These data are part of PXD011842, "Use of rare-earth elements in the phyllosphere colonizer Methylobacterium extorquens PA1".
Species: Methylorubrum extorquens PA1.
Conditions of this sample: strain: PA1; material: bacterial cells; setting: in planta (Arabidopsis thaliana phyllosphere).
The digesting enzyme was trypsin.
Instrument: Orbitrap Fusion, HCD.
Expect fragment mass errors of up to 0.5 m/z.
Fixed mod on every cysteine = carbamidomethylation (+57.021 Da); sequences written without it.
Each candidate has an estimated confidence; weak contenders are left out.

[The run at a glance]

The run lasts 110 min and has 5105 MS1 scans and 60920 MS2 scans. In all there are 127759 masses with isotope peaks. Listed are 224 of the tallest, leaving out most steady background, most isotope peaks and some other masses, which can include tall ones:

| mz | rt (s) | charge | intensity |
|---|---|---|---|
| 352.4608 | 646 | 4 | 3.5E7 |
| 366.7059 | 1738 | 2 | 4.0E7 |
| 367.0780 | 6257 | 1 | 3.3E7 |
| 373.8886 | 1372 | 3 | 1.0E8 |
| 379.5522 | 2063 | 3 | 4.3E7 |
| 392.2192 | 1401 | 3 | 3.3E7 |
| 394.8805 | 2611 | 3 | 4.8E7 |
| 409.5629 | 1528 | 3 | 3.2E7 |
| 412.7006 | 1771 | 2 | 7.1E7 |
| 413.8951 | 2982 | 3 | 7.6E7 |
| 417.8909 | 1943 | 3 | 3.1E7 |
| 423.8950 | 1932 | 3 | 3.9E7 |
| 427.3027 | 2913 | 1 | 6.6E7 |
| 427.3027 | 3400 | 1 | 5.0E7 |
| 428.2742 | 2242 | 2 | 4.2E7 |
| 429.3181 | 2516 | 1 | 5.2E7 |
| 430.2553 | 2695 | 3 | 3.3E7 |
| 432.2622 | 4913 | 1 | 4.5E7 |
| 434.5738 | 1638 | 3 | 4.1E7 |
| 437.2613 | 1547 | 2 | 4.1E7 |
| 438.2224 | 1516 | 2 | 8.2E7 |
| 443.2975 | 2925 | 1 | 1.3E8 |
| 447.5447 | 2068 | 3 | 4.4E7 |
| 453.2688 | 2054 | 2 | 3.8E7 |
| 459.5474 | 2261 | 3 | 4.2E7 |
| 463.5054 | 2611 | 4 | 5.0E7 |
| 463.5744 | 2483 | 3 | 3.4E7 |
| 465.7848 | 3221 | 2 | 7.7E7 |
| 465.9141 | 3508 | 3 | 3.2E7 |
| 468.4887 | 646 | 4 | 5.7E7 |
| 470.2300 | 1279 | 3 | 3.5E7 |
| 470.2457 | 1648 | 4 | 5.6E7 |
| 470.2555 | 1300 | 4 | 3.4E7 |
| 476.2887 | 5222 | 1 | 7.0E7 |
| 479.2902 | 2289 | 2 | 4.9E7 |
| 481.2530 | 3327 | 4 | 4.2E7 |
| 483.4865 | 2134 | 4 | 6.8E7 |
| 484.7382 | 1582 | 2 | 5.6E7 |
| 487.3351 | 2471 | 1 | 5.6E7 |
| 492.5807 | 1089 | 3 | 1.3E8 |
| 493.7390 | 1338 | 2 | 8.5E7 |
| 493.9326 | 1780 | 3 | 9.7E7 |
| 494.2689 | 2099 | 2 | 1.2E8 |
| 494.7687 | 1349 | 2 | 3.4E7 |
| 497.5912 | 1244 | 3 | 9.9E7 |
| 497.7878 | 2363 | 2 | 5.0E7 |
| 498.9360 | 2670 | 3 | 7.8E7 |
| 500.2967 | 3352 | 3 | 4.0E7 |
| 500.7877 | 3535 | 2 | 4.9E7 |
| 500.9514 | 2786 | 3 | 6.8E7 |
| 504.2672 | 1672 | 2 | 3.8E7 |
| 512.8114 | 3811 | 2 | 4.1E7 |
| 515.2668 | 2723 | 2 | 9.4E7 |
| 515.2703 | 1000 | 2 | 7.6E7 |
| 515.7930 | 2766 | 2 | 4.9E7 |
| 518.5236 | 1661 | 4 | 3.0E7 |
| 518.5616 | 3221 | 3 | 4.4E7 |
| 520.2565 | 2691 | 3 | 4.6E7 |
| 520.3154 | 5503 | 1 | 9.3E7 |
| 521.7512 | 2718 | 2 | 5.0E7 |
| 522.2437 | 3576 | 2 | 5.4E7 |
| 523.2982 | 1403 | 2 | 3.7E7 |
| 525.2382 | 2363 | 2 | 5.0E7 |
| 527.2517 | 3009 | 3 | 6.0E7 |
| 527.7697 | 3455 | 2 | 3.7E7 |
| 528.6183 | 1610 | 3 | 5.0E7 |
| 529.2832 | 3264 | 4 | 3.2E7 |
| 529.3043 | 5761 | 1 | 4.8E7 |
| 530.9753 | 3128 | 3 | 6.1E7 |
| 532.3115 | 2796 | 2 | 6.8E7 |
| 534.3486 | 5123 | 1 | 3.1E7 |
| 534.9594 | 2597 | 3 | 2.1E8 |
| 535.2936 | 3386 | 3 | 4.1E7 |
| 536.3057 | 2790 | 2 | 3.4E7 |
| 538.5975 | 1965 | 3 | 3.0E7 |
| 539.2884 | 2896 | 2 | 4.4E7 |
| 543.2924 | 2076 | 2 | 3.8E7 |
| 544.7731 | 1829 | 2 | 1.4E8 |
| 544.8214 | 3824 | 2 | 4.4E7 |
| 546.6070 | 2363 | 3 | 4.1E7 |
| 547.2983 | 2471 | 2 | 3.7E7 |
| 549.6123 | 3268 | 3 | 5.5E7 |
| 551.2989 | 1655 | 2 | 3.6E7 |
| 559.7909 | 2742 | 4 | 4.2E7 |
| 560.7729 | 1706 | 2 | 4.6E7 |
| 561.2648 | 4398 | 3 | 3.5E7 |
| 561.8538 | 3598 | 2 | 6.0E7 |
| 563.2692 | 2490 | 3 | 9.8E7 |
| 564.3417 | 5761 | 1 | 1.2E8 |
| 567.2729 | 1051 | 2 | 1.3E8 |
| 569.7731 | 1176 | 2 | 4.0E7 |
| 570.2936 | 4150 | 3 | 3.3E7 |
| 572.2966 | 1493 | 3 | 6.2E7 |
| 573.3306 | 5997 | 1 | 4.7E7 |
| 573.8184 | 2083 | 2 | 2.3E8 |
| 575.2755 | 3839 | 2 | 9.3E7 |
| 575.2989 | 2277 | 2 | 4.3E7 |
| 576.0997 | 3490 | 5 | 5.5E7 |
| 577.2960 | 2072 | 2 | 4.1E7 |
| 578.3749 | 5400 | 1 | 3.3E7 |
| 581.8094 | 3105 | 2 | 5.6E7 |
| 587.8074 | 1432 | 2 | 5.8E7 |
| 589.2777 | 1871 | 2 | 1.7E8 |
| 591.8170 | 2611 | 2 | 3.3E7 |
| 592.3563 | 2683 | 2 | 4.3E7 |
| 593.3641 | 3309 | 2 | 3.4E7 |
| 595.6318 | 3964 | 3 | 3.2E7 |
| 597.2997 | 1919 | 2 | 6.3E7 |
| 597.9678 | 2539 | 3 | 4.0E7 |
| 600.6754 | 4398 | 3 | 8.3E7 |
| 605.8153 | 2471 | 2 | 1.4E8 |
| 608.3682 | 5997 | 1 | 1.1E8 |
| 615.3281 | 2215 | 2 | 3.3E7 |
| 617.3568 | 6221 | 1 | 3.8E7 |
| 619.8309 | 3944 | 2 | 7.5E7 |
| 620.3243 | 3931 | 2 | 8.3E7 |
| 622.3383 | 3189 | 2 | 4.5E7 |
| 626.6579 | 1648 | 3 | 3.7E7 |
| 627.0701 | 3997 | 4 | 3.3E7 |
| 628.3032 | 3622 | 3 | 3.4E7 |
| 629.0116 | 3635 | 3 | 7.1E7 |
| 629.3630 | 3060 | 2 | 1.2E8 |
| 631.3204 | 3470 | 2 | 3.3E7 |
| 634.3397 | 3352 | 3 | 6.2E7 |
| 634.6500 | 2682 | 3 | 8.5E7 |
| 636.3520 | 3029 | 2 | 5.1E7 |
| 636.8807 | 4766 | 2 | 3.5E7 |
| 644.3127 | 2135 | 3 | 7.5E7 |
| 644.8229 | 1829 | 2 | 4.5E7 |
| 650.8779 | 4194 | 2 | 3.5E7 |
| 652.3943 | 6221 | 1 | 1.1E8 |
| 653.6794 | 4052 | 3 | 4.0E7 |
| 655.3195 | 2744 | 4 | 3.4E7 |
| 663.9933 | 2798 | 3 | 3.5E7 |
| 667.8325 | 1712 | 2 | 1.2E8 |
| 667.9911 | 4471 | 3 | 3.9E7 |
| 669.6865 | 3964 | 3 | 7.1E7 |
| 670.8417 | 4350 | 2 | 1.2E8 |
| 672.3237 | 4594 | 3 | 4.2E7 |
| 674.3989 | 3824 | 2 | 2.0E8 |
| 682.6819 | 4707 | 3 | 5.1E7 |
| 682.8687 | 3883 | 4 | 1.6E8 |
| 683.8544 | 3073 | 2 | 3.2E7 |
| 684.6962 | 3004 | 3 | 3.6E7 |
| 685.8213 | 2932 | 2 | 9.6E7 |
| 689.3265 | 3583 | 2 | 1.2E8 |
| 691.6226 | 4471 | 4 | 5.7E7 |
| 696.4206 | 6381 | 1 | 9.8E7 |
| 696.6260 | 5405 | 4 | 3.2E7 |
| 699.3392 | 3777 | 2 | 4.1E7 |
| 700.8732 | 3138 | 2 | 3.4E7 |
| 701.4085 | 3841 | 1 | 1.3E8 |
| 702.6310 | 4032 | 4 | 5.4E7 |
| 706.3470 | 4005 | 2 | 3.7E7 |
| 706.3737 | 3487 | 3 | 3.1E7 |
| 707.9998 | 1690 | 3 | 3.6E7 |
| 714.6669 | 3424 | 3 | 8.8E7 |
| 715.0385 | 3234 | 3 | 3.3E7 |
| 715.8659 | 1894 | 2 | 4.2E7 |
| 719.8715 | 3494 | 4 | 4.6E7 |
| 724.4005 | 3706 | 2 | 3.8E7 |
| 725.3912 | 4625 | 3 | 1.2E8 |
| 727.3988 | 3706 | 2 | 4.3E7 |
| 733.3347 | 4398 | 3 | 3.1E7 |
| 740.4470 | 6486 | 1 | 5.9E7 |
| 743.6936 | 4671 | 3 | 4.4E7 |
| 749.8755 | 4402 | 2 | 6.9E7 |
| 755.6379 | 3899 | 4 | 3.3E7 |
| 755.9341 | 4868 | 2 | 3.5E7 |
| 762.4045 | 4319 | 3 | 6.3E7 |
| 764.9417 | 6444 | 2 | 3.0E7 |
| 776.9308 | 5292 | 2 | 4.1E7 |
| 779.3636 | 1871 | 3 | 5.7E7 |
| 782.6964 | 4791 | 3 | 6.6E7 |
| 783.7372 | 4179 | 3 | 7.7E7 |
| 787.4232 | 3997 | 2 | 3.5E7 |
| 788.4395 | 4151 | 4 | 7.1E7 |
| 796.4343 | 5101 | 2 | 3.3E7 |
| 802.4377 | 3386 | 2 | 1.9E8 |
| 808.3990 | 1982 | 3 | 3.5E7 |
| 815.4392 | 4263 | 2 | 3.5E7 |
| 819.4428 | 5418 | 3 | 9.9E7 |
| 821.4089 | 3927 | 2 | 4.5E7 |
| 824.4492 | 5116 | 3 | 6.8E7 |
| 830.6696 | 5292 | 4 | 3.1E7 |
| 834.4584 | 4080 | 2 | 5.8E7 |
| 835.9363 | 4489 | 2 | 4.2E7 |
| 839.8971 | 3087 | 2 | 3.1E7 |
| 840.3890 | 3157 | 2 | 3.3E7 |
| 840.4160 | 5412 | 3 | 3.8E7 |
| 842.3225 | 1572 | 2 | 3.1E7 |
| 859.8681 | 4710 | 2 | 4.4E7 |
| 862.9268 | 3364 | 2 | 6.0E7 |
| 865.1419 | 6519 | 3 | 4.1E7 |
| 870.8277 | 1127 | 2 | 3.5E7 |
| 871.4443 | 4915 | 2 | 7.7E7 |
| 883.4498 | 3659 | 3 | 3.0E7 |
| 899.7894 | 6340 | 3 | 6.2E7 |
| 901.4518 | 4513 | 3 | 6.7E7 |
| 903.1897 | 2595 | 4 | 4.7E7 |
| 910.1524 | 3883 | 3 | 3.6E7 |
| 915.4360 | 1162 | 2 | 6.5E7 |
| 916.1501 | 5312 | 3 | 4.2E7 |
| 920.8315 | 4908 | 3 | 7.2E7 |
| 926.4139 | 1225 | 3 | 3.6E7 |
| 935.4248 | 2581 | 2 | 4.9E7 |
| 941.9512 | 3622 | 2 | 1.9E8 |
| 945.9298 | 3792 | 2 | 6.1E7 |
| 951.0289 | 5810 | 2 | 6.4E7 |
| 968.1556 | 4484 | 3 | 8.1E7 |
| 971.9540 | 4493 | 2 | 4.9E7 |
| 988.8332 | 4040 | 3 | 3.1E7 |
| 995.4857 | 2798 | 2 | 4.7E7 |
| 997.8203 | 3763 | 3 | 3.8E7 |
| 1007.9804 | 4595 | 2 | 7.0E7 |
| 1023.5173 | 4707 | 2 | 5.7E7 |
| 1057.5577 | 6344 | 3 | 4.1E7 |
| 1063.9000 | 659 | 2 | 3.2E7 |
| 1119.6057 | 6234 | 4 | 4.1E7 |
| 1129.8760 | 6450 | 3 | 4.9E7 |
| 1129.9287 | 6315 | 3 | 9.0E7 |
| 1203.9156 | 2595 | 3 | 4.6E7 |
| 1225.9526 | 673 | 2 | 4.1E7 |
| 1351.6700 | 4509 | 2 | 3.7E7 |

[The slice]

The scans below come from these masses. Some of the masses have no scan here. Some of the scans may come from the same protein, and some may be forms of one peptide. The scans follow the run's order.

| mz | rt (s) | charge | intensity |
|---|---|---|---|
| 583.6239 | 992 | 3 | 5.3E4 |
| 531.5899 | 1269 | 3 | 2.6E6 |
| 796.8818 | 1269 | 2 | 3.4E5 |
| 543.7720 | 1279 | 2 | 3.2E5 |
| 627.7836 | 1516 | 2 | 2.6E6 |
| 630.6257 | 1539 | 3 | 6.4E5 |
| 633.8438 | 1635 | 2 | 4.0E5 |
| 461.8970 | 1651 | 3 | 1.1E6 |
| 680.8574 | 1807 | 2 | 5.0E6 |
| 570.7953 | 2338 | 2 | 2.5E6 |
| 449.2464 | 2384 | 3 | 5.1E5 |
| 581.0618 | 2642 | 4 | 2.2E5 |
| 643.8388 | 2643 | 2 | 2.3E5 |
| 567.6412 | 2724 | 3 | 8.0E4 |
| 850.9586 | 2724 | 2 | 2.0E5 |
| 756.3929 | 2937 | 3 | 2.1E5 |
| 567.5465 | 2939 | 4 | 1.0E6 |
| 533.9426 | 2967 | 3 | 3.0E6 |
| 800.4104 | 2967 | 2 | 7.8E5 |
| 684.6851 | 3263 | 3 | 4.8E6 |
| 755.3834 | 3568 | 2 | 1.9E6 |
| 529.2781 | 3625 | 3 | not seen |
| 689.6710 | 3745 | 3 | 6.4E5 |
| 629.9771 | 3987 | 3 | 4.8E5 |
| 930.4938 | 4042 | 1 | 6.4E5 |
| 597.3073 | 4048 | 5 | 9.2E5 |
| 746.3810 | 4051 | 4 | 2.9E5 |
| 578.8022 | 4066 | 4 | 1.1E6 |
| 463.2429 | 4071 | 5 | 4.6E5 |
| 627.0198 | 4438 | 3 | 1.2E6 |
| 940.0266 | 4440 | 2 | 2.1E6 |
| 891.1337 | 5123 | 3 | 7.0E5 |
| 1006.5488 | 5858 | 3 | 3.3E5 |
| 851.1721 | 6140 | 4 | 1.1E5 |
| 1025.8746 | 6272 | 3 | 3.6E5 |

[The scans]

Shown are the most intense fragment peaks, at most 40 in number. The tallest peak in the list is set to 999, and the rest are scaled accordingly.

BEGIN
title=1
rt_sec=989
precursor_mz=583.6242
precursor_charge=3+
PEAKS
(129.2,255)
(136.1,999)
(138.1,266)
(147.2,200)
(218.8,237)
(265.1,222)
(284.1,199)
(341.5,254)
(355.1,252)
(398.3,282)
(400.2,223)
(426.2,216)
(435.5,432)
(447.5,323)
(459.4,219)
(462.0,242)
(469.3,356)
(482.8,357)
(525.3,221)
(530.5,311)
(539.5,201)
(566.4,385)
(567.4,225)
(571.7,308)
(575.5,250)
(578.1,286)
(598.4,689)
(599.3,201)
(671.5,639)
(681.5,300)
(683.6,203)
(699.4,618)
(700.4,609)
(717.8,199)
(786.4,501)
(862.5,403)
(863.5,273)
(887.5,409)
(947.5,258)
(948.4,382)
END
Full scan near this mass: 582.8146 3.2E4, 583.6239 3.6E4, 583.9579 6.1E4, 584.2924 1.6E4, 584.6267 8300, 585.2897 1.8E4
Fragment annotation:
y1 +K: 147.2
y4 +AAH: 426.2
y7 +GST: 671.5
y8 +D: 786.4
y9 +T: 887.5
b3 +RLQ: 398.3
b4 +A: 469.3
b5 +E: 598.4
b6 +T: 699.4
b7 +Y: 862.5
a1 or y1-18: 129.2
precursor-18(3+): 578.1
imm. Y: 136.1
b5+i: 599.3
b7+i: 863.5
Top hit: RLQAETYTDGSTAAHK
Reliability: confident, 99%
Protein: Catalase (katA, A0A1S1NVM4, Methylorubrum extorquens)

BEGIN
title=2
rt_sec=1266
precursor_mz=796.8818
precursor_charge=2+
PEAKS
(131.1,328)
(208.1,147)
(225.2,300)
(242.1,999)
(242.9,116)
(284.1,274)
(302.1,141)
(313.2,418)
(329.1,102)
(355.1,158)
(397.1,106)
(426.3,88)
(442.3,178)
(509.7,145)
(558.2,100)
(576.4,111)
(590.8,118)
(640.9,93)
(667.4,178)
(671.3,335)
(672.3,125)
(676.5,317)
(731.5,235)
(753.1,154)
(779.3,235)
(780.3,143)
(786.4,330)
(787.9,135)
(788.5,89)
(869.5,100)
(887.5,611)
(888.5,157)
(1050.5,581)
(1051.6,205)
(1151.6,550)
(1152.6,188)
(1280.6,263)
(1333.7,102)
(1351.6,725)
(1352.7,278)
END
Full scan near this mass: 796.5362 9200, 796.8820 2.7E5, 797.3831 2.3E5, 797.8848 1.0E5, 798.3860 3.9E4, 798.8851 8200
Relative to scan 1, this peptide measures about 156.10 Da lighter. The peaks in common include scan 1's y4, y7, y8 and y9. Shifted by that mass: that scan's b3 to 242.1 (b2 here), b4 to 313.2 (b3 here), b5 to 442.3 (b4 here).
Fragment annotation:
y2 +HK: 284.1
y3 +A: 355.1
y4 +A: 426.3
y7 +GST: 671.3
y8 +D: 786.4
y9 +T: 887.5
y10 +Y: 1050.5
y11 +T: 1151.6
y11(2+): 576.4
y12 +E: 1280.6
y12(2+): 640.9
y13 +A: 1351.6
y13(2+): 676.5
b2 +LQ: 242.1
b3 +A: 313.2
b4 +E: 442.3
y9-18: 869.5
y13-18: 1333.7
y13-18(2+): 667.4
y14-18(2+): 731.5
b2-17: 225.2
precursor-18(2+): 787.9
y7+i: 672.3
y9+i: 888.5
y10+i: 1051.6
y11+i: 1152.6
y13+i: 1352.7
Top hit: LQAETYTDGSTAAHK
Reliability: confident, 99%
Protein: Catalase (katA, A0A1S1NVM4, Methylorubrum extorquens)

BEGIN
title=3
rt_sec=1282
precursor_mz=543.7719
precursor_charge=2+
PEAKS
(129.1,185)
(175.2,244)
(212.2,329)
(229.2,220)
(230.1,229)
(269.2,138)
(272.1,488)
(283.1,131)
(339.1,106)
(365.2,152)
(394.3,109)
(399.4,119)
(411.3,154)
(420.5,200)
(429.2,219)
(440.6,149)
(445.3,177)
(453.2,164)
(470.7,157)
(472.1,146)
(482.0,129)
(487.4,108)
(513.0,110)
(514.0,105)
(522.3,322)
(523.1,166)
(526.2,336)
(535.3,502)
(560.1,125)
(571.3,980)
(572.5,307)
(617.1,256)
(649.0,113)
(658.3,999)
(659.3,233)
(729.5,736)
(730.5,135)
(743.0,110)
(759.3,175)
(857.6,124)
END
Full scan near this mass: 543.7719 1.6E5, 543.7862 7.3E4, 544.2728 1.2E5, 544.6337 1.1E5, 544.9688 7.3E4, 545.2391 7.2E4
Fragment annotation:
y1 +R: 175.2
y2 +P: 272.1
y5 +PAM: 571.3
y6 +S: 658.3
y7 +A: 729.5
y7(2+): 365.2
y8 +Q: 857.6
b2 +AG: 129.1
b3 +T: 230.1
b5 +QA: 429.2
b3-18: 212.2
y5+i: 572.5
y6+i: 659.3
y7+i: 730.5
Top hit: AGTQASPAMPR
Reliability: confident, 99%
Protein: Alpha/beta hydrolase (BK022_03185, A0A1S1P948, Methylorubrum extorquens)

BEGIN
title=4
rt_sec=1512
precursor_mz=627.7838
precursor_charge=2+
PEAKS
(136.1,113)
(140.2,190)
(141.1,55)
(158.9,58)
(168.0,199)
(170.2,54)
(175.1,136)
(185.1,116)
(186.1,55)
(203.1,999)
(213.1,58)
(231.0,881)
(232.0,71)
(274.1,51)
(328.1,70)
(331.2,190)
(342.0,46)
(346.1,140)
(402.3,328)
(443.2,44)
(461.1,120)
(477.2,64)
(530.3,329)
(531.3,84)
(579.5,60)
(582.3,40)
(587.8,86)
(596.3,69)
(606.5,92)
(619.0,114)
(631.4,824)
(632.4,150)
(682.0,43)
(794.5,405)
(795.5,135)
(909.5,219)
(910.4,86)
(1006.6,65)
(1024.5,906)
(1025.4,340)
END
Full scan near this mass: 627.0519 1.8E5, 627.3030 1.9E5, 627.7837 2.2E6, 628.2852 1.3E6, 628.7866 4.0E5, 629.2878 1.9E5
Fragment annotation:
y1 +R: 175.1
y2 +V: 274.1
y3 +G: 331.2
y4 +A: 402.3
y5 +Q: 530.3
y6 +T: 631.4
y7 +Y: 794.5
y8 +D: 909.5
y9 +D: 1024.5
b2 +TE: 231.0
b3 +D: 346.1
b4 +D: 461.1
y9-18: 1006.6
b2-18: 213.1
b3-18: 328.1
b4-18: 443.2
a2: 203.1
a5: 596.3
precursor-18(2+): 619.0
imm. Y: 136.1
y5+i: 531.3
y6+i: 632.4
y7+i: 795.5
y8+i: 910.4
y9+i: 1025.4
Top hit: TEDDYTQAGVR
Reliability: confident, 99%
Protein: Catalase (katA, A0A1S1NVM4, Methylorubrum extorquens)

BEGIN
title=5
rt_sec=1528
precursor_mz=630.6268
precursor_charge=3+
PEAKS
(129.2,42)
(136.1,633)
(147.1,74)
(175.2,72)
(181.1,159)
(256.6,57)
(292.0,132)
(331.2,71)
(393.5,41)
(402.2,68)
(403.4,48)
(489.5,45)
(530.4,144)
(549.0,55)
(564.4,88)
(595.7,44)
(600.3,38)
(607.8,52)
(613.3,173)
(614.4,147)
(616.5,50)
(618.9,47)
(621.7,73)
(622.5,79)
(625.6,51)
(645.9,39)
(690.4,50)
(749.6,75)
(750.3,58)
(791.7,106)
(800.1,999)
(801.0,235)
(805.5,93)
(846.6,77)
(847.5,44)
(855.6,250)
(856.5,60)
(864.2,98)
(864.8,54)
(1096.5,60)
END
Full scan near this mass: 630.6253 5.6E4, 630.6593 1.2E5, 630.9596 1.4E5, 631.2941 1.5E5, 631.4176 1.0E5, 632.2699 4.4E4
Against scan 4, this peptide measures about 635.31 Da heavier. Shared peaks include scan 4's y1, y3, y4 and y5. Moved by the same mass: scan 4's b4 to 1096.5 (b9 here).
Fragment annotation:
y1 +R: 175.2
y3 +GV: 331.2
y4 +A: 402.2
y5 +Q: 530.4
y13(2+): 749.6
y14(2+) +T: 800.1
y15(2+) +Q: 864.2
b2 +YQ: 292.0
b9: 1096.5
b9(2+): 549.0
y11-18(2+): 618.9
y14-17(2+): 791.7
imm. Y: 136.1
Top hit: YQTSRTEDDYTQAGVR
Reliability: confident, 99%
Protein: Catalase (katA, A0A1S1NVM4, Methylorubrum extorquens)

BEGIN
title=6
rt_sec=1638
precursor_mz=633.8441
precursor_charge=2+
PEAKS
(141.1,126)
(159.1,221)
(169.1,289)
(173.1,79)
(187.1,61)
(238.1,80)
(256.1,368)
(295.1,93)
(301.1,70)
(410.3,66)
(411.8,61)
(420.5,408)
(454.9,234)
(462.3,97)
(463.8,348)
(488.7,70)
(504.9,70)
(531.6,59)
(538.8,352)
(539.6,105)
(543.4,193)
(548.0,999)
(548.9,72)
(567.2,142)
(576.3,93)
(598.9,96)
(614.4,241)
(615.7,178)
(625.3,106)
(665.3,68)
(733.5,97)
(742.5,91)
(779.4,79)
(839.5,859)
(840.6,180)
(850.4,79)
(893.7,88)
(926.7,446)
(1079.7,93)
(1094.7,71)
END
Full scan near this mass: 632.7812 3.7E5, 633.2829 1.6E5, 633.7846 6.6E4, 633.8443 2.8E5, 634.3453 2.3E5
Fragment annotation: none made
Top hit: none found

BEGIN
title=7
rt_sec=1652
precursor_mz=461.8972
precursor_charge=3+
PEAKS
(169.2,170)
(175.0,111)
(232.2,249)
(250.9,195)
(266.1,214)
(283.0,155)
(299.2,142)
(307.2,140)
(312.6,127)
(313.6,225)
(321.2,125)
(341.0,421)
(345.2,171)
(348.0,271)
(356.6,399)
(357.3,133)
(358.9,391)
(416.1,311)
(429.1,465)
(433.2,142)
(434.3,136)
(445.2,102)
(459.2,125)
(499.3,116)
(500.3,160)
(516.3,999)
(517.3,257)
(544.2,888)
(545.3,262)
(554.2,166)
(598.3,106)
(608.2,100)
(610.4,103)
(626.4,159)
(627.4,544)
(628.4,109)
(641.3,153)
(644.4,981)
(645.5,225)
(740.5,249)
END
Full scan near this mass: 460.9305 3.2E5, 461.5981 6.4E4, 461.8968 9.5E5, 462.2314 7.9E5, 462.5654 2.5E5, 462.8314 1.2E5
Fragment annotation:
y1 +R: 175.0
y2 +G: 232.2
y3 +L: 345.2
y4 +N: 459.2
y5 +G: 516.3
y6 +Q: 644.4
b3 +DYH: 416.1
b4 +Q: 544.2
b5 +P: 641.3
b5(2+): 321.2
y5+i: 517.3
b4+i: 545.3
y6+i: 645.5
Top hit: DYHQPVQGNLGR
Reliability: confident, 99%
Protein: Catalase (katA, A0A1S1NVM4, Methylorubrum extorquens)

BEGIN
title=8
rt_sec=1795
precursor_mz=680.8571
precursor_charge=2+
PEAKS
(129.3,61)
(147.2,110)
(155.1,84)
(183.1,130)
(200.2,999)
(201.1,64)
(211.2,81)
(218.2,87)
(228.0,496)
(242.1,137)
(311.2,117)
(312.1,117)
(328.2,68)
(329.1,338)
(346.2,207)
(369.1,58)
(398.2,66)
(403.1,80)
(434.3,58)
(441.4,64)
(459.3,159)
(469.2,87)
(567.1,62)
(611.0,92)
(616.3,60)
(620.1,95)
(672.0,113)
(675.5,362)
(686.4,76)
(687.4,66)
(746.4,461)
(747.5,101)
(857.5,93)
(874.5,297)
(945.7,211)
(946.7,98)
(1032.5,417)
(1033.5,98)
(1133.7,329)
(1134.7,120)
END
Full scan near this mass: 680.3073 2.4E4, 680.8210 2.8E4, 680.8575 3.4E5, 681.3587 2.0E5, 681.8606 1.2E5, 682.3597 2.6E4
Fragment annotation:
y1 +K: 147.2
y2 +A: 218.2
y3 +Q: 346.2
y4 +I: 459.3
y6 +SE: 675.5
y7 +A: 746.4
y8 +Q: 874.5
y9 +A: 945.7
y10 +S: 1032.5
y11 +T: 1133.7
b2 +NL: 228.0
b3 +T: 329.1
b7: 686.4
y1-18: 129.3
y3-18: 328.2
y4-18: 441.4
y8-17: 857.5
b2-17: 211.2
b3-18: 311.2
b3-17: 312.1
b4-18: 398.2
b5-18: 469.2
a2: 200.2
precursor-18(2+): 672.0
y7+i: 747.5
y9+i: 946.7
y10+i: 1033.5
y11+i: 1134.7
Top hit: NLTSAQASEIQAK
Reliability: confident, 99%
Protein: Catalase (katA, A0A1S1NVM4, Methylorubrum extorquens)

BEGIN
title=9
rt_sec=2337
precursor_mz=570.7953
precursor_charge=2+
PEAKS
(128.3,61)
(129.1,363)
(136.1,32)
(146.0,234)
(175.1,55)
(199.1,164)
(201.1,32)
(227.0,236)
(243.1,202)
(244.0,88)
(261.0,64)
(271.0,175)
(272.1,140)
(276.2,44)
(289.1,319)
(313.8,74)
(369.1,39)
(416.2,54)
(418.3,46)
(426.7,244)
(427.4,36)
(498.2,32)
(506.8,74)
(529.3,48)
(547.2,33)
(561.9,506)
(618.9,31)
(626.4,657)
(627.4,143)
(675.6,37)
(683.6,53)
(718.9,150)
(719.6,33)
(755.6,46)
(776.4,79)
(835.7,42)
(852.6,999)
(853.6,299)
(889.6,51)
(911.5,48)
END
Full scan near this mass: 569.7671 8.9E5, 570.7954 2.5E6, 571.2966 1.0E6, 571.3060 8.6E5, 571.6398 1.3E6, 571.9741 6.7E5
Fragment annotation:
y1 +R: 175.1
y3 +QL: 416.2
y4 +I: 529.3
y5 +P: 626.4
y5(2+): 313.8
y7 +PE: 852.6
y7(2+): 426.7
y8(2+) +C: 506.8
b2 +QC: 289.1
b2-18: 271.0
b3-17: 369.1
b4-17: 498.2
a2: 261.0
precursor-18(2+): 561.9
y5+i: 627.4
y7+i: 853.6
Top hit: QCPEPIQLR
Reliability: confident, 99%
Protein: Catalase (katA, A0A1S1NVM4, Methylorubrum extorquens)

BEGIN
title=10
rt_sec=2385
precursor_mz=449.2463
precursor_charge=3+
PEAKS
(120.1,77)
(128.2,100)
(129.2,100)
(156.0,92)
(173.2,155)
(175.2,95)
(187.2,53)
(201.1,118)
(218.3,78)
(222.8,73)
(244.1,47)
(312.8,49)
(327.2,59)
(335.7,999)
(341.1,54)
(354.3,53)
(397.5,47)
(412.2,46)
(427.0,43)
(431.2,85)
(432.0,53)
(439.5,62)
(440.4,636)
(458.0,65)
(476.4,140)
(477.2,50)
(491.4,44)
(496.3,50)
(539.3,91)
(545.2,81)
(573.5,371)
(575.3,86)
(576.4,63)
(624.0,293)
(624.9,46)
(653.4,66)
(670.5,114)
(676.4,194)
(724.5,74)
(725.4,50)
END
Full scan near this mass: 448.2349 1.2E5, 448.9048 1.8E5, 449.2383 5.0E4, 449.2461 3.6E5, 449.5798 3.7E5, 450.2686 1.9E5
Fragment annotation:
y1 +R: 175.2
y5: 670.5
y5(2+): 335.7
y9(2+): 545.2
y11(2+) +TG: 624.0
b2 +VT: 201.1
b7: 676.4
y5-17: 653.4
a2: 173.2
y4 or y10(2+): 573.5
imm. F: 120.1
Top hit: VTGGFVDPELRR
Reliability: confident, 99%
Protein: glutathione transferase (TK0001_1918, A0A2N9AN00, Methylorubrum extorquens)

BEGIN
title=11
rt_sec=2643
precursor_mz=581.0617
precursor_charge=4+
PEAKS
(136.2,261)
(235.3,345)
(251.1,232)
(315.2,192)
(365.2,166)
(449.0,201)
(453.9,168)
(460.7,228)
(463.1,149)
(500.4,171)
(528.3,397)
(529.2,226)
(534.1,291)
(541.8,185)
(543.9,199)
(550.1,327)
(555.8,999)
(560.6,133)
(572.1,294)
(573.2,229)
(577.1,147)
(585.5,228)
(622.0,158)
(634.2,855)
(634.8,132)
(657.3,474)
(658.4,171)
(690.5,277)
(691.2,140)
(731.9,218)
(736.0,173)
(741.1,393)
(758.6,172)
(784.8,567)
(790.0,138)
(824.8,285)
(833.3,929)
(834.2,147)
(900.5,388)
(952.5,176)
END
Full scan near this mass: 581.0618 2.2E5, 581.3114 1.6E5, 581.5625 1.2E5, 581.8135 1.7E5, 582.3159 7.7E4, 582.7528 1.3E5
Fragment annotation:
y3 +PAK: 315.2
y8(2+): 449.0
y10(2+) +GL: 534.1
y12(2+) +AE: 634.2
y13(2+) +L: 690.5
y13(3+): 460.7
y14(2+) +T: 741.1
y15(2+) +S: 784.8
y16(2+) +P: 833.3
y16(3+): 555.8
y19(3+) +NYE: 691.2
b2 +HI: 251.1
b3 +N: 365.2
b5 +YE: 657.3
imm. Y: 136.2
b5+i: 658.4
Top hit: HINYEPSTLAEGLREAPKPAK
Reliability: confident, 99%
Protein: Catalase (katA, A0A1S1NVM4, Methylorubrum extorquens)

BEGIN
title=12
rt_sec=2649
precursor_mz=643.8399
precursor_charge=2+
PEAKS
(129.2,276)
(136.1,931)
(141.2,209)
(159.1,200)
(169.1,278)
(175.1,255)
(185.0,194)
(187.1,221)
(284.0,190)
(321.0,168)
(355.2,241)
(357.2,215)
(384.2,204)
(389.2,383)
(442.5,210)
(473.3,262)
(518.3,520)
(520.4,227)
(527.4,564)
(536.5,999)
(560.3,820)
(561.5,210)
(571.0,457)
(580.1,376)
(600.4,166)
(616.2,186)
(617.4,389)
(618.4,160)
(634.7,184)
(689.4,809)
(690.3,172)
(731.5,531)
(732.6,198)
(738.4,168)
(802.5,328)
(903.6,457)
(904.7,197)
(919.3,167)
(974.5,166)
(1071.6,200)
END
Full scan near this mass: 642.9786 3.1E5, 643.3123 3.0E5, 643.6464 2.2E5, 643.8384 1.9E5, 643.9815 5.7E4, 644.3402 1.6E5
Fragment annotation:
y1 +R: 175.1
y6: 560.3
y7 +E: 689.4
y8 +L: 802.5
y9 +T: 903.6
y10 +A: 974.5
y11 +P: 1071.6
y11(2+): 536.5
y12(2+) +S: 580.1
b2 +GA: 129.2
b5 +SPA: 384.2
precursor-18(2+): 634.7
y6+i: 561.5
y7+i: 690.3
y9+i: 904.7
Top hit: GASPATLEGTIGGR
Reliability: confident, 99%
Protein: Uncharacterized protein (KEC54_26035, A0AAX3WGE8, Methylorubrum extorquens)

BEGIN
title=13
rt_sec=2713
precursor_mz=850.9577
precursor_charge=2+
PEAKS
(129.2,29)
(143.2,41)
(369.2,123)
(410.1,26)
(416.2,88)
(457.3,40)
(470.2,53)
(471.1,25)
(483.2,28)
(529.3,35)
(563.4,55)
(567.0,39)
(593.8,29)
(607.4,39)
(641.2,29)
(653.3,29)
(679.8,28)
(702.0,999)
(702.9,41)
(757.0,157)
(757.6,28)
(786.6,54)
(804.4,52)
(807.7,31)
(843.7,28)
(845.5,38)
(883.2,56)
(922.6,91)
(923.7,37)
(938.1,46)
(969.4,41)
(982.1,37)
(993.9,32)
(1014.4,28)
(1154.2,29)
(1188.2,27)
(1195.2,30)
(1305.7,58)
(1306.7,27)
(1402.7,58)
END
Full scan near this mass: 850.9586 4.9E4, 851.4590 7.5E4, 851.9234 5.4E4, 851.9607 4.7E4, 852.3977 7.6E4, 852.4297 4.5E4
Fragment annotation:
y3 +PPR: 369.2
y4 +T: 470.2
y8: 922.6
y13: 1305.7
y13(2+): 653.3
y14 +P: 1402.7
y14(2+): 702.0
y15-18(2+): 757.0
a2: 143.2
y8+i: 923.7
y13+i: 1306.7
Top hit: AVQPPTGGAPQNLTPPR
Reliability: fairly confident, 90%
Protein: Uncharacterized protein (KEC54_26035, A0AAX3WGE8, Methylorubrum extorquens)

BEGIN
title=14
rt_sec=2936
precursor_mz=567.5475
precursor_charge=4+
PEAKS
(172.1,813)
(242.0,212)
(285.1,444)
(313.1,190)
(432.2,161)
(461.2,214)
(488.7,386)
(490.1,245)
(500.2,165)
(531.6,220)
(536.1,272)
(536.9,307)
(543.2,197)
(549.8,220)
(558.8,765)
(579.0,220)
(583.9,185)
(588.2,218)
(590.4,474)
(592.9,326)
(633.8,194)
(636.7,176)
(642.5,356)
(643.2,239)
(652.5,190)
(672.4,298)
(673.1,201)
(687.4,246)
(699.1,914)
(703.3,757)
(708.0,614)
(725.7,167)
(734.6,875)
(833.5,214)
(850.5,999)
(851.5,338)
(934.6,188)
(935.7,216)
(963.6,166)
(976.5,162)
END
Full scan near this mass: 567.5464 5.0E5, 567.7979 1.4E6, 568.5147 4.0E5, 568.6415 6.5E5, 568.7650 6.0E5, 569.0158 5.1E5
Fragment annotation:
y5: 588.2
y8 +SGT: 833.5
y11(2+) +LHT: 592.9
y12(2+) +V: 642.5
y13(2+) +L: 699.1
y14(2+) +A: 734.6
y14(3+): 490.1
y19(3+): 652.5
b3 +SGP: 242.0
b4 +A: 313.1
b8: 687.4
b22(3+): 708.0
y6-17: 672.4
y11-18(2+): 583.9
y14-18(2+): 725.7
y9 or b20(2+): 934.6
Top hit: SGPAGSDDIALVLHTSGTTSRPK
Reliability: confident, 99%
Protein: AMP-binding protein (KEC54_12170, A0AAX3WL43, Methylorubrum extorquens)

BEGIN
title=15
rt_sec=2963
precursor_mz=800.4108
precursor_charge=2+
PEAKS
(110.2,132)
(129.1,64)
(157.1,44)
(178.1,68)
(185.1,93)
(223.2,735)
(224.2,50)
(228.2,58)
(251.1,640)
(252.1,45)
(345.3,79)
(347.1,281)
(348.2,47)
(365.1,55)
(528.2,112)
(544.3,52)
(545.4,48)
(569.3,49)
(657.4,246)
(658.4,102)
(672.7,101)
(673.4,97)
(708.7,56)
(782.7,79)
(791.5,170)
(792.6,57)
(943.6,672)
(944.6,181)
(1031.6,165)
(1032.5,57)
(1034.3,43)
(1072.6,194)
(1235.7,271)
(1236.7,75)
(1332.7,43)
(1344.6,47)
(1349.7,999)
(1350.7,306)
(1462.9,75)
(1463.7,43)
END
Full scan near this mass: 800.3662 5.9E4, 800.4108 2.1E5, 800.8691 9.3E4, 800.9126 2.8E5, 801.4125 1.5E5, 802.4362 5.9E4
Compared with scan 11, the neutral mass is about 721.41 Da lighter. Shared peaks include that scan's b2, b3 and b5.
Fragment annotation:
y3 +GLR: 345.3
y6 +LAE: 658.4
y9 +PST: 943.6
y10 +E: 1072.6
y11 +Y: 1235.7
y12 +N: 1349.7
y13 +I: 1462.9
b2 +HI: 251.1
b3 +N: 365.1
b4 +Y: 528.2
b5 +E: 657.4
y1-18: 157.1
y12-17: 1332.7
b3-18: 347.1
a2: 223.2
precursor-18(2+): 791.5
y9+i: 944.6
y11+i: 1236.7
y12+i: 1350.7
y13+i: 1463.7
Top hit: HINYEPSTLAEGLR
Reliability: confident, 99%
Protein: Catalase (katA, A0A1S1NVM4, Methylorubrum extorquens)

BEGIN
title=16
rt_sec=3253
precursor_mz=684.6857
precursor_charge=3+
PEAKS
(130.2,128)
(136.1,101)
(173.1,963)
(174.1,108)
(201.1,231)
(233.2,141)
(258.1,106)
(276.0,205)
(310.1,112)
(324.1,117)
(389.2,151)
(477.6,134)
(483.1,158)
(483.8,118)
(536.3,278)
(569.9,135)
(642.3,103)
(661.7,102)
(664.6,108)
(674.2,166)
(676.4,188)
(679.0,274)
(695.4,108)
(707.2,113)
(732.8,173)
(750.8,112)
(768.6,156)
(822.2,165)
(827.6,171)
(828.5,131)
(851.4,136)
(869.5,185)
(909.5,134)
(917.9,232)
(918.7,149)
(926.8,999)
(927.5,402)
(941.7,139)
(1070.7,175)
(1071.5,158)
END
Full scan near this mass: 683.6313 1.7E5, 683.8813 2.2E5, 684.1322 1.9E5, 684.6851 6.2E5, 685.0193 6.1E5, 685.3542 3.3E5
Fragment annotation:
y2 +EK: 276.0
y3 +I: 389.2
y4 +F: 536.3
y5 +Q: 664.6
y6 +Y: 827.6
y7 +N: 941.7
y8 +E: 1070.7
y16(2+): 926.8
b2 +TV: 201.1
b3 +G: 258.1
b8: 768.6
b9 +T: 869.5
a2: 173.1
imm. Y: 136.1
Top hit: TVGERGPATLENYQFIEK
Reliability: confident, 99%
Protein: Catalase (katA, A0A1S1NVM4, Methylorubrum extorquens)

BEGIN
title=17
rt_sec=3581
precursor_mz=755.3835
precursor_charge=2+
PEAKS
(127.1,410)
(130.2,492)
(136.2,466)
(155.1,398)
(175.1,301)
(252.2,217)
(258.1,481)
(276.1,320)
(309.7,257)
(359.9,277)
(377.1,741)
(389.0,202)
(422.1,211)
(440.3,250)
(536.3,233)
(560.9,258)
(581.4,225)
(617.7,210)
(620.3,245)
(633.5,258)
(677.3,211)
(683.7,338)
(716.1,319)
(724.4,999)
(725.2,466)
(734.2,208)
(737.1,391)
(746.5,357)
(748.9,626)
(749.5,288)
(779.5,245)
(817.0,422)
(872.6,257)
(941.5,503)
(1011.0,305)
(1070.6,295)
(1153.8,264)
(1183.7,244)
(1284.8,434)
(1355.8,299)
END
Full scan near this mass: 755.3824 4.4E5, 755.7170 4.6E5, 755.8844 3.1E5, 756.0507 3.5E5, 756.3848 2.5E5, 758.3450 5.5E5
Compared with scan 16, this peptide measures about 542.28 Da lighter. Recurring here: scan 16's y2, y4, y7 and y8.
Fragment annotation:
y2 +EK: 276.1
y4 +FI: 536.3
y7 +NYQ: 941.5
y8 +E: 1070.6
y9 +L: 1183.7
y10 +T: 1284.8
y11 +A: 1355.8
b2 +GP: 155.1
b5 +ATL: 440.3
a2: 127.1
precursor-18(2+): 746.5
imm. Y: 136.2
Top hit: GPATLENYQFIEK
Reliability: confident, 99%
Protein: Catalase (katA, A0A1S1NVM4, Methylorubrum extorquens)

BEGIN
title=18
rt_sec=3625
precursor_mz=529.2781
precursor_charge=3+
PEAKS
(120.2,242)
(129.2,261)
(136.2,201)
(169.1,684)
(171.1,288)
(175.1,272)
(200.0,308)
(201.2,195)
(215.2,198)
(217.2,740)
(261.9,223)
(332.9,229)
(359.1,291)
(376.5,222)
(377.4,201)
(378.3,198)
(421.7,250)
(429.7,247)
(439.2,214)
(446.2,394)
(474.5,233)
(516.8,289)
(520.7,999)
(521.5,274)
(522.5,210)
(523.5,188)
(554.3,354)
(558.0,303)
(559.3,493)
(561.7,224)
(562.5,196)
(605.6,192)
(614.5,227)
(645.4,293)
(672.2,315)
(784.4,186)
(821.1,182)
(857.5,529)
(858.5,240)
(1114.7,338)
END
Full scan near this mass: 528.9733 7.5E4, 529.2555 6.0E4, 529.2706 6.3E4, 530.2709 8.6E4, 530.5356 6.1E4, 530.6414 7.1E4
Fragment annotation:
y1 +R: 175.1
y4 +HLE: 554.3
y7 +TMA: 857.5
y10 +GTV: 1114.7
y10(2+): 558.0
y11(2+) +L: 614.5
b3 +LMN: 359.1
b10(2+): 516.8
a2: 217.2
y7+i: 858.5
Top hit: LMNLGTVTMAHLER
Reliability: fairly confident, 90%
Protein: UV damage endonuclease UvsE (KEC54_08860, A0AAX3WJN6, Methylorubrum extorquens)

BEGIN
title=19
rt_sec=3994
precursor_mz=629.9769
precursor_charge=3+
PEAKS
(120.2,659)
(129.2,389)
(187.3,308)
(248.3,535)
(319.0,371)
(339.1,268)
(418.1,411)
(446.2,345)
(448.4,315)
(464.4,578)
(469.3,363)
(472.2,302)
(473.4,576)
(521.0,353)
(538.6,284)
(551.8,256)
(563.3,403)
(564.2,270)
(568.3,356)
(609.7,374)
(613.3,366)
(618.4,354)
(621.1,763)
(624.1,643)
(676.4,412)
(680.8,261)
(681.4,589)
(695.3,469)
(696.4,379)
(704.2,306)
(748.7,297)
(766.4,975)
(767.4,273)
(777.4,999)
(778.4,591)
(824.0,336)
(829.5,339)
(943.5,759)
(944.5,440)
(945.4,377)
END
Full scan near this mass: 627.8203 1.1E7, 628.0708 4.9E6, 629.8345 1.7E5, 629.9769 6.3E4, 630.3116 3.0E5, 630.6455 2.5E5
Fragment annotation:
y2 +TK: 248.3
y4 +AE: 448.4
y5 +D: 563.3
y6 +I: 676.4
y6(2+): 339.1
y7 +T: 777.4
y9(2+) +PA: 473.4
b5: 568.3
b6 +L: 681.4
b8 +FD: 943.5
b8(2+): 472.2
b9(2+) +P: 521.0
precursor-18(3+): 624.1
imm. F: 120.2
y7+i: 778.4
b8+i: 944.5
Top hit: MIDHALFDPATIDAETK
Reliability: confident, 99%
Protein: Alpha/beta hydrolase (BK022_03185, A0A1S1P948, Methylorubrum extorquens)

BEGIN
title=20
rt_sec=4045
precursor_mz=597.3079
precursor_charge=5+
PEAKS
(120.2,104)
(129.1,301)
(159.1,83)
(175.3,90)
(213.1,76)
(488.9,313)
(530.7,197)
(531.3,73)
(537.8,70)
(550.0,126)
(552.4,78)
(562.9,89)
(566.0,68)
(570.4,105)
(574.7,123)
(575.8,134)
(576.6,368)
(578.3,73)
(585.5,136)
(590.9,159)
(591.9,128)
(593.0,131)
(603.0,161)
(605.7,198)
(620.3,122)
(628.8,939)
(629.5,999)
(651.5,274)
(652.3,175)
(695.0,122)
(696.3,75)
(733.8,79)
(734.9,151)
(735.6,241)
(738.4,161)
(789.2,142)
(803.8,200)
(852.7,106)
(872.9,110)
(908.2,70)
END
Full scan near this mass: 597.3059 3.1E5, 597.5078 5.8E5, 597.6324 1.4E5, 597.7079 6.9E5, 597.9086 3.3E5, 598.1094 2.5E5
Fragment annotation:
y1 +R: 175.3
y8(2+): 530.7
y10(2+) +PV: 628.8
y12(2+) +PD: 734.9
y14(2+) +FK: 872.9
y15(2+) +A: 908.2
y15(3+): 605.7
y16(3+) +H: 651.5
y21(3+): 852.7
b11(2+): 620.3
b15(3+): 576.6
imm. F: 120.2
imm. W: 159.1
Top hit: DAIKFPDMIHAFKPDPVTNRQEAWR
Reliability: fairly confident, 90%
Protein: Catalase (katA, A0A1S1NVM4, Methylorubrum extorquens)

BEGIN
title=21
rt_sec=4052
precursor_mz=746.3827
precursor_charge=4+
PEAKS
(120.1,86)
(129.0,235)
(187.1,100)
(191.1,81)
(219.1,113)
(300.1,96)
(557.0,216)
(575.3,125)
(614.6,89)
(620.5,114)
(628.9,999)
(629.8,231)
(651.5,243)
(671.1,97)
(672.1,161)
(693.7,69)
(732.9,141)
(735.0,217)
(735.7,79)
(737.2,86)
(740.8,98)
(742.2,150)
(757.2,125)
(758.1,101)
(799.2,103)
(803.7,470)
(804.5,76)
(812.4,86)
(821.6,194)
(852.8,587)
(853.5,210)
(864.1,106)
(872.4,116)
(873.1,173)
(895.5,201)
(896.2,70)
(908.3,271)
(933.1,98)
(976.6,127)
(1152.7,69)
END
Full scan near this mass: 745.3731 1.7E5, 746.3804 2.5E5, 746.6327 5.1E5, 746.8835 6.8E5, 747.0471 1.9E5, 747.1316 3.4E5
Same neutral mass as scan 20, at another charge and at about the same time. Recurring here: scan 20's b11(2+), y10(2+), y12(2+), y15(2+), y16(3+) and y21(3+).
Fragment annotation:
y10(2+): 628.9
y12(2+) +PD: 735.0
y13(2+) +K: 799.2
y14(2+) +F: 872.4
y15(2+) +A: 908.3
y16(2+) +H: 976.6
y16(3+): 651.5
y18(3+) +MI: 732.9
y20(3+) +PD: 803.7
y21(3+) +F: 852.8
y22(3+) +K: 895.5
y23(3+) +I: 933.1
b2 +DA: 187.1
b3 +I: 300.1
b5 +KF: 575.3
b11(2+): 620.5
b12(2+) +F: 693.7
b15(2+) +KPD: 864.1
precursor-18(4+): 742.2
imm. F: 120.1
Top hit: DAIKFPDMIHAFKPDPVTNRQEAWR
Reliability: confident, 99%
Protein: Catalase (katA, A0A1S1NVM4, Methylorubrum extorquens)

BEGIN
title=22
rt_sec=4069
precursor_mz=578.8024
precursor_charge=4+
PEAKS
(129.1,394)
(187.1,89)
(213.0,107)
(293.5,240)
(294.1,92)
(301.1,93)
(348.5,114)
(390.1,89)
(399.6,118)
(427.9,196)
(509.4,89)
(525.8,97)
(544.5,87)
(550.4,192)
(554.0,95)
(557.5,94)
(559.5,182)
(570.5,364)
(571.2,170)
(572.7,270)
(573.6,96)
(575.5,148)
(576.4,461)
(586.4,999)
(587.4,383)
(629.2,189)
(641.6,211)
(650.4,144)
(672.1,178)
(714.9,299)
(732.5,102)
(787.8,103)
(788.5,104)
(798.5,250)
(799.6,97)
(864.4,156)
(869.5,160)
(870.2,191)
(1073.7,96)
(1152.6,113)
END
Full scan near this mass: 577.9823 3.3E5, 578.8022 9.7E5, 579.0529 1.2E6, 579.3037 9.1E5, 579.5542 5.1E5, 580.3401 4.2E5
Relative to scan 21, the neutral mass is about 670.32 Da lighter. Recurring here: scan 21's b2, b5 and b15(2+). Shifted by that mass, divided by the ion's charge: that scan's y15(2+) to 572.7 (y10(2+) here), y16(2+) to 641.6 (y11(2+) here), y18(3+) to 509.4 (y13(3+) here), y21(3+) to 629.2 (y16(3+) here).
Fragment annotation:
y3 +TNR: 390.1
y5 +PV: 586.4
y7 +PD: 798.5
y9 +FK: 1073.7
y10(2+) +A: 572.7
y11(2+) +H: 641.6
y13(3+) +MI: 509.4
y15(2+) +PD: 869.5
y16(3+) +F: 629.2
b2 +DA: 187.1
b5 +IKF: 575.5
b15(2+): 864.4
b15-18(3+): 570.5
y5+i: 587.4
y7+i: 799.6
Top hit: DAIKFPDMIHAFKPDPVTNR
Reliability: confident, 99%
Protein: Catalase (katA, A0A1S1NVM4, Methylorubrum extorquens)

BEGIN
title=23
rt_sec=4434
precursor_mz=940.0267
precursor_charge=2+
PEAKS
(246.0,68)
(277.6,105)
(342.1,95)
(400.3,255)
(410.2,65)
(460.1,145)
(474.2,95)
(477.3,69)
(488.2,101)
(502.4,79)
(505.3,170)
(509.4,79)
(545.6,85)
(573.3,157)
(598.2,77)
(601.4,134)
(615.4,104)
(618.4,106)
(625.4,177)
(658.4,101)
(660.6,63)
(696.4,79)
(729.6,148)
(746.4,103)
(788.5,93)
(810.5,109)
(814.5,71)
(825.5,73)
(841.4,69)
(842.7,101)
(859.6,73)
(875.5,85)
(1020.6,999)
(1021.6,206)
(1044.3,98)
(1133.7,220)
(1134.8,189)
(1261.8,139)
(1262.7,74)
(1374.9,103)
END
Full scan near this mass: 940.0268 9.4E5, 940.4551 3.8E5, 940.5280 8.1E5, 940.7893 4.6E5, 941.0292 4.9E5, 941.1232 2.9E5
Fragment annotation:
y2 +VK: 246.0
y4 +PG: 400.3
y6 +PQ: 625.4
y7 +A: 696.4
y8 +N: 810.5
y10 +PI: 1020.6
y11 +L: 1133.7
y12 +Q: 1261.8
y13 +L: 1374.9
b4: 342.1
b5 +Y: 505.3
b6 +L: 618.4
b7 +Q: 746.4
b8 +L: 859.6
b5-17: 488.2
b6-17: 601.4
b8-18: 841.4
a5: 477.3
y10+i: 1021.6
y11+i: 1134.8
y12+i: 1262.7
Top hit: VGANYLQLPINAPQPGVK
Reliability: confident, 99%
Protein: Catalase (katA, A0A1S1NVM4, Methylorubrum extorquens)

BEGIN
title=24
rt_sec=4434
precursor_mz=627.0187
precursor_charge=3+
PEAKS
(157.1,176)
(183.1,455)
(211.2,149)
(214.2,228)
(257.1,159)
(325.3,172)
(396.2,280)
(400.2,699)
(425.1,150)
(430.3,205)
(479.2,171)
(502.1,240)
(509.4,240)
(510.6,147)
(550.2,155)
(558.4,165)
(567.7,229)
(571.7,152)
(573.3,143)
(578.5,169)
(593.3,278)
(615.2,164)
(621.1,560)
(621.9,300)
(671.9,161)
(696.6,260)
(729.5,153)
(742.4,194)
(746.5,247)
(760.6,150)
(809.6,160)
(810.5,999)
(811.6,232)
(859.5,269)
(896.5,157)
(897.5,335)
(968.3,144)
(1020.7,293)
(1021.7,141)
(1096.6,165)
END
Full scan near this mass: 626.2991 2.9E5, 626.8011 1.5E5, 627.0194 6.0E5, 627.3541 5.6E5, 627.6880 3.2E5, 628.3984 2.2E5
Same neutral mass as scan 23, in a different charge state and at about the same time. Recurring here: scan 23's b7, b8, y4, y7, y8 and y10.
Fragment annotation:
y4: 400.2
y7 +APQ: 696.6
y8 +N: 810.5
y10 +PI: 1020.7
y11(2+) +L: 567.7
b2 +VG: 157.1
b7: 746.5
b8 +L: 859.5
b8(2+): 430.3
b9(2+) +P: 479.2
b4-17: 325.3
b7-17: 729.5
precursor-18(3+): 621.1
y8+i: 811.6
y10+i: 1021.7
Top hit: VGANYLQLPINAPQPGVK
Reliability: fairly confident, 90%
Protein: Catalase (katA, A0A1S1NVM4, Methylorubrum extorquens)

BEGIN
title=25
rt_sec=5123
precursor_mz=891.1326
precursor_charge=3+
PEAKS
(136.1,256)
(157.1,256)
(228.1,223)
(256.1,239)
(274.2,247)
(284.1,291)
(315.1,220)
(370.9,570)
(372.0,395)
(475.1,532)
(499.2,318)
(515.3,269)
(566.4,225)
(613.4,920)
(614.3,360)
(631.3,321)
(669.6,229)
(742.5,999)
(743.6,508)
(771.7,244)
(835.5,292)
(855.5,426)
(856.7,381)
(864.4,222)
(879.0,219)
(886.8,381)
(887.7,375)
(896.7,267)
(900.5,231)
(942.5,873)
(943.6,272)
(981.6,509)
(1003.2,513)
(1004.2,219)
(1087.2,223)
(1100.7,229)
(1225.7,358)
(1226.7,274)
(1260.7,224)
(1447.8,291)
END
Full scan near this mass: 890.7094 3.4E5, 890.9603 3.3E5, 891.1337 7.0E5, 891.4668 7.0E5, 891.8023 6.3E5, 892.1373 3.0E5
Fragment annotation:
y2 +VR: 274.2
y6: 742.5
y7 +L: 855.5
y8 +S: 942.5
y10 +PW: 1225.7
y10(2+): 613.4
y20(2+): 1087.2
b5: 499.2
b13: 1260.7
y2-18: 256.1
y4-17: 515.3
b9-18: 835.5
a2 or y1-18: 157.1
y6+i: 743.6
y8+i: 943.6
y10+i: 1226.7
Top hit: ALNAEIVAAHAAQADPWSLPIEEVR
Reliability: fairly confident, 90%
Protein: Alpha/beta hydrolase (BK022_03185, A0A1S1P948, Methylorubrum extorquens)

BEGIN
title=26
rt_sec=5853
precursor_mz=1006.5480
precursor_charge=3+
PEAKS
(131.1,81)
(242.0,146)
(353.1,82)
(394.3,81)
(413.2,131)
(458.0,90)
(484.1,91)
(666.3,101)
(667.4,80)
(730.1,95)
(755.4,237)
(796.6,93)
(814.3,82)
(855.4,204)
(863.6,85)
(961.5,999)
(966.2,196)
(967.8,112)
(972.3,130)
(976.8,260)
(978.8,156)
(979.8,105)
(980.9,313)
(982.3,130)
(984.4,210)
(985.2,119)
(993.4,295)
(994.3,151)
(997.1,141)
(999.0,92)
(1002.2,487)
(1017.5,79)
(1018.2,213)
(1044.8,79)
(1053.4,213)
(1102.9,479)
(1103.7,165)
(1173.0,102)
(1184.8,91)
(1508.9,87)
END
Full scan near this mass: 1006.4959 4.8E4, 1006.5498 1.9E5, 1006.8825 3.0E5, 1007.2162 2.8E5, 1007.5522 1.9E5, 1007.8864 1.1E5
Fragment annotation:
y11: 1184.8
y14 +PIN: 1508.9
y16(2+) +SL: 855.4
y18(2+) +PD: 961.5
y20(2+) +AL: 1053.4
y21(2+) +V: 1102.9
b2 +IQ: 242.0
b7: 814.3
y20-17(2+): 1044.8
b14(2+) or y14(2+): 755.4
y9 or b9: 984.4
Top hit: IQWDASIVALPDSLPINAETGKPLAELR
Reliability: fairly confident, 90%
Protein: Uncharacterized protein (KEC54_26035, A0AAX3WGE8, Methylorubrum extorquens)

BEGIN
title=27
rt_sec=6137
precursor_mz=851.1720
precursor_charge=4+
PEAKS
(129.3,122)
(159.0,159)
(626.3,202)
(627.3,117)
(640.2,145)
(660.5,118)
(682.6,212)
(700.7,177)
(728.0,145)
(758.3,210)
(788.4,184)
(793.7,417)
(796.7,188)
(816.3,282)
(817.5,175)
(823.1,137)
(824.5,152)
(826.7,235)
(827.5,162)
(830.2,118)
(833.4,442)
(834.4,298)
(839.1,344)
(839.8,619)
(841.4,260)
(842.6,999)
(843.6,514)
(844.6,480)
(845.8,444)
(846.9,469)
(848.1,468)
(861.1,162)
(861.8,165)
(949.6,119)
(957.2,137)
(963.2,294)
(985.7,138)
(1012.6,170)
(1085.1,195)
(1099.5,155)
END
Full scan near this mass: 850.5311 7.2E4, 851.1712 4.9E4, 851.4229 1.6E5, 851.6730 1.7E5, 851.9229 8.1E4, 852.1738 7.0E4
Fragment annotation:
y5: 626.3
y8 +CPE: 1012.6
y11(2+) +MKQ: 700.7
y13(2+) +AD: 793.7
b7: 949.6
precursor-18(4+): 846.9
imm. W: 159.0
Top hit: SFQDWEREDLIANLVADMKQCPEPIQLR
Reliability: fairly confident, 90%
Protein: Catalase (katA, A0A1S1NVM4, Methylorubrum extorquens)

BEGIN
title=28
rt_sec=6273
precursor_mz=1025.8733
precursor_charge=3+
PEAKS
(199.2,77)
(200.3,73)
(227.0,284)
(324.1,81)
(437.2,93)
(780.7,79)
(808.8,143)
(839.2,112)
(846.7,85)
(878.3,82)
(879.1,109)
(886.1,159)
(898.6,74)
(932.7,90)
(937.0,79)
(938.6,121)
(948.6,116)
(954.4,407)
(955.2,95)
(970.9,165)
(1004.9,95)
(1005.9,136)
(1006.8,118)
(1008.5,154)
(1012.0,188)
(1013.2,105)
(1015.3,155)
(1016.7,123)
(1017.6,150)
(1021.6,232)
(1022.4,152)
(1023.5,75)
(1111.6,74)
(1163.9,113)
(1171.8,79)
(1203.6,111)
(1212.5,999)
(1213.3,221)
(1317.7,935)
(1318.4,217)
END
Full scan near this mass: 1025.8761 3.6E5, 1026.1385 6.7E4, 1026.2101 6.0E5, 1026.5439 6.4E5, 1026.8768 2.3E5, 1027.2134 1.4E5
Fragment annotation:
y19(2+): 970.9
y20(2+) +A: 1005.9
y23(2+) +SEV: 1163.9
y24(2+) +P: 1212.5
y24(3+): 808.8
y26(2+) +PL: 1317.7
y11-17: 1171.8
b2-18: 199.2
Top hit: TDPEPLPSEVAGLAGRPEADNLVGIFAALR
Reliability: tentative, 60%
Protein: Tryptophan--tRNA ligase (trpS, B7KZ02, Methylorubrum extorquens), if the peptide is right

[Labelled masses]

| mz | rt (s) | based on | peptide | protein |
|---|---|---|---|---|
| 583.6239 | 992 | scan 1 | RLQAETYTDGSTAAHK | katA |
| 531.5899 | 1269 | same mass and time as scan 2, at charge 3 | LQAETYTDGSTAAHK | katA |
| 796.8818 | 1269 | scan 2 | LQAETYTDGSTAAHK | katA |
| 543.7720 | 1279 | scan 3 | AGTQASPAMPR | Alpha/beta hydrolase (A0A1S1P948) |
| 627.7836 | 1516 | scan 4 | TEDDYTQAGVR | katA |
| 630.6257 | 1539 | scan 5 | YQTSRTEDDYTQAGVR | katA |
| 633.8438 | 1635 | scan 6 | not assigned | - |
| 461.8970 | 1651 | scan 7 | DYHQPVQGNLGR | katA |
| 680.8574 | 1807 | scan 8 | NLTSAQASEIQAK | katA |
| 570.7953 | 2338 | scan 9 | QCPEPIQLR | katA |
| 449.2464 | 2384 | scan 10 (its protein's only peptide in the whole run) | VTGGFVDPELRR | glutathione transferase (A0A2N9AN00) (rests on one peptide) |
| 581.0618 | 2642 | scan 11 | HINYEPSTLAEGLREAPKPAK | katA |
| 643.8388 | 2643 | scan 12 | GASPATLEGTIGGR | Uncharacterized protein (A0AAX3WGE8) |
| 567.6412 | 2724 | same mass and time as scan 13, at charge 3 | AVQPPTGGAPQNLTPPR | Uncharacterized protein (A0AAX3WGE8) |
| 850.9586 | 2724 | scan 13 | AVQPPTGGAPQNLTPPR | Uncharacterized protein (A0AAX3WGE8) |
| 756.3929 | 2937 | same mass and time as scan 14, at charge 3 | SGPAGSDDIALVLHTSGTTSRPK | AMP-binding protein (A0AAX3WL43) |
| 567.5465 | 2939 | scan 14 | SGPAGSDDIALVLHTSGTTSRPK | AMP-binding protein (A0AAX3WL43) |
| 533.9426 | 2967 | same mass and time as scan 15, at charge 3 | HINYEPSTLAEGLR | katA |
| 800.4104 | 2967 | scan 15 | HINYEPSTLAEGLR | katA |
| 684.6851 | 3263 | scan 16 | TVGERGPATLENYQFIEK | katA |
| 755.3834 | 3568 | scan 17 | GPATLENYQFIEK | katA |
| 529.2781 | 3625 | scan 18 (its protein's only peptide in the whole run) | LMNLGTVTMAHLER | UV damage endonuclease UvsE (A0AAX3WJN6) (rests on one peptide) |
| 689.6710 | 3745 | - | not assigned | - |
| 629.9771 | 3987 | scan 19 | MIDHALFDPATIDAETK | Alpha/beta hydrolase (A0A1S1P948) |
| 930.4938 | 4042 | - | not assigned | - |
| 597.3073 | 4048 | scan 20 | DAIKFPDMIHAFKPDPVTNRQEAWR | katA |
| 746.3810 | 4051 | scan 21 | DAIKFPDMIHAFKPDPVTNRQEAWR | katA |
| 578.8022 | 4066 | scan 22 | DAIKFPDMIHAFKPDPVTNR | katA |
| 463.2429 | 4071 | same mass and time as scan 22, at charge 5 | DAIKFPDMIHAFKPDPVTNR | katA |
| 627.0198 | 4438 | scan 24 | VGANYLQLPINAPQPGVK | katA |
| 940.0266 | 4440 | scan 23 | VGANYLQLPINAPQPGVK | katA |
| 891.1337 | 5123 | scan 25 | ALNAEIVAAHAAQADPWSLPIEEVR | Alpha/beta hydrolase (A0A1S1P948) |
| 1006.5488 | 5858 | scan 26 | IQWDASIVALPDSLPINAETGKPLAELR | Uncharacterized protein (A0AAX3WGE8) |
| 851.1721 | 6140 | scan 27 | SFQDWEREDLIANLVADMKQCPEPIQLR | katA |
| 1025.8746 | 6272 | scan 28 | TDPEPLPSEVAGLAGRPEADNLVGIFAALR (uncertain) | trpS, if the peptide is right |

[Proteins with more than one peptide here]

- Scans 1, 2, 4, 5, 7, 8, 9, 11, 15, 16, 17, 20, 21, 22, 23, 24 and 27: 15 peptides of Catalase (katA, A0A1S1NVM4, Methylorubrum extorquens). These scans cover residues 24-41, 143-167, 230-242, 352-369, 391-439, 442-469 and 511-526 of its 530 residues.
- Scans 3, 19 and 25: 3 peptides of Alpha/beta hydrolase (BK022_03185, A0A1S1P948, Methylorubrum extorquens). These scans cover residues 1-42 and 47-57 of its 316 residues.
- Scans 12, 13 and 26: 3 peptides of Uncharacterized protein (KEC54_26035, A0AAX3WGE8, Methylorubrum extorquens). These scans cover residues 166-207 and 262-278 of its 290 residues.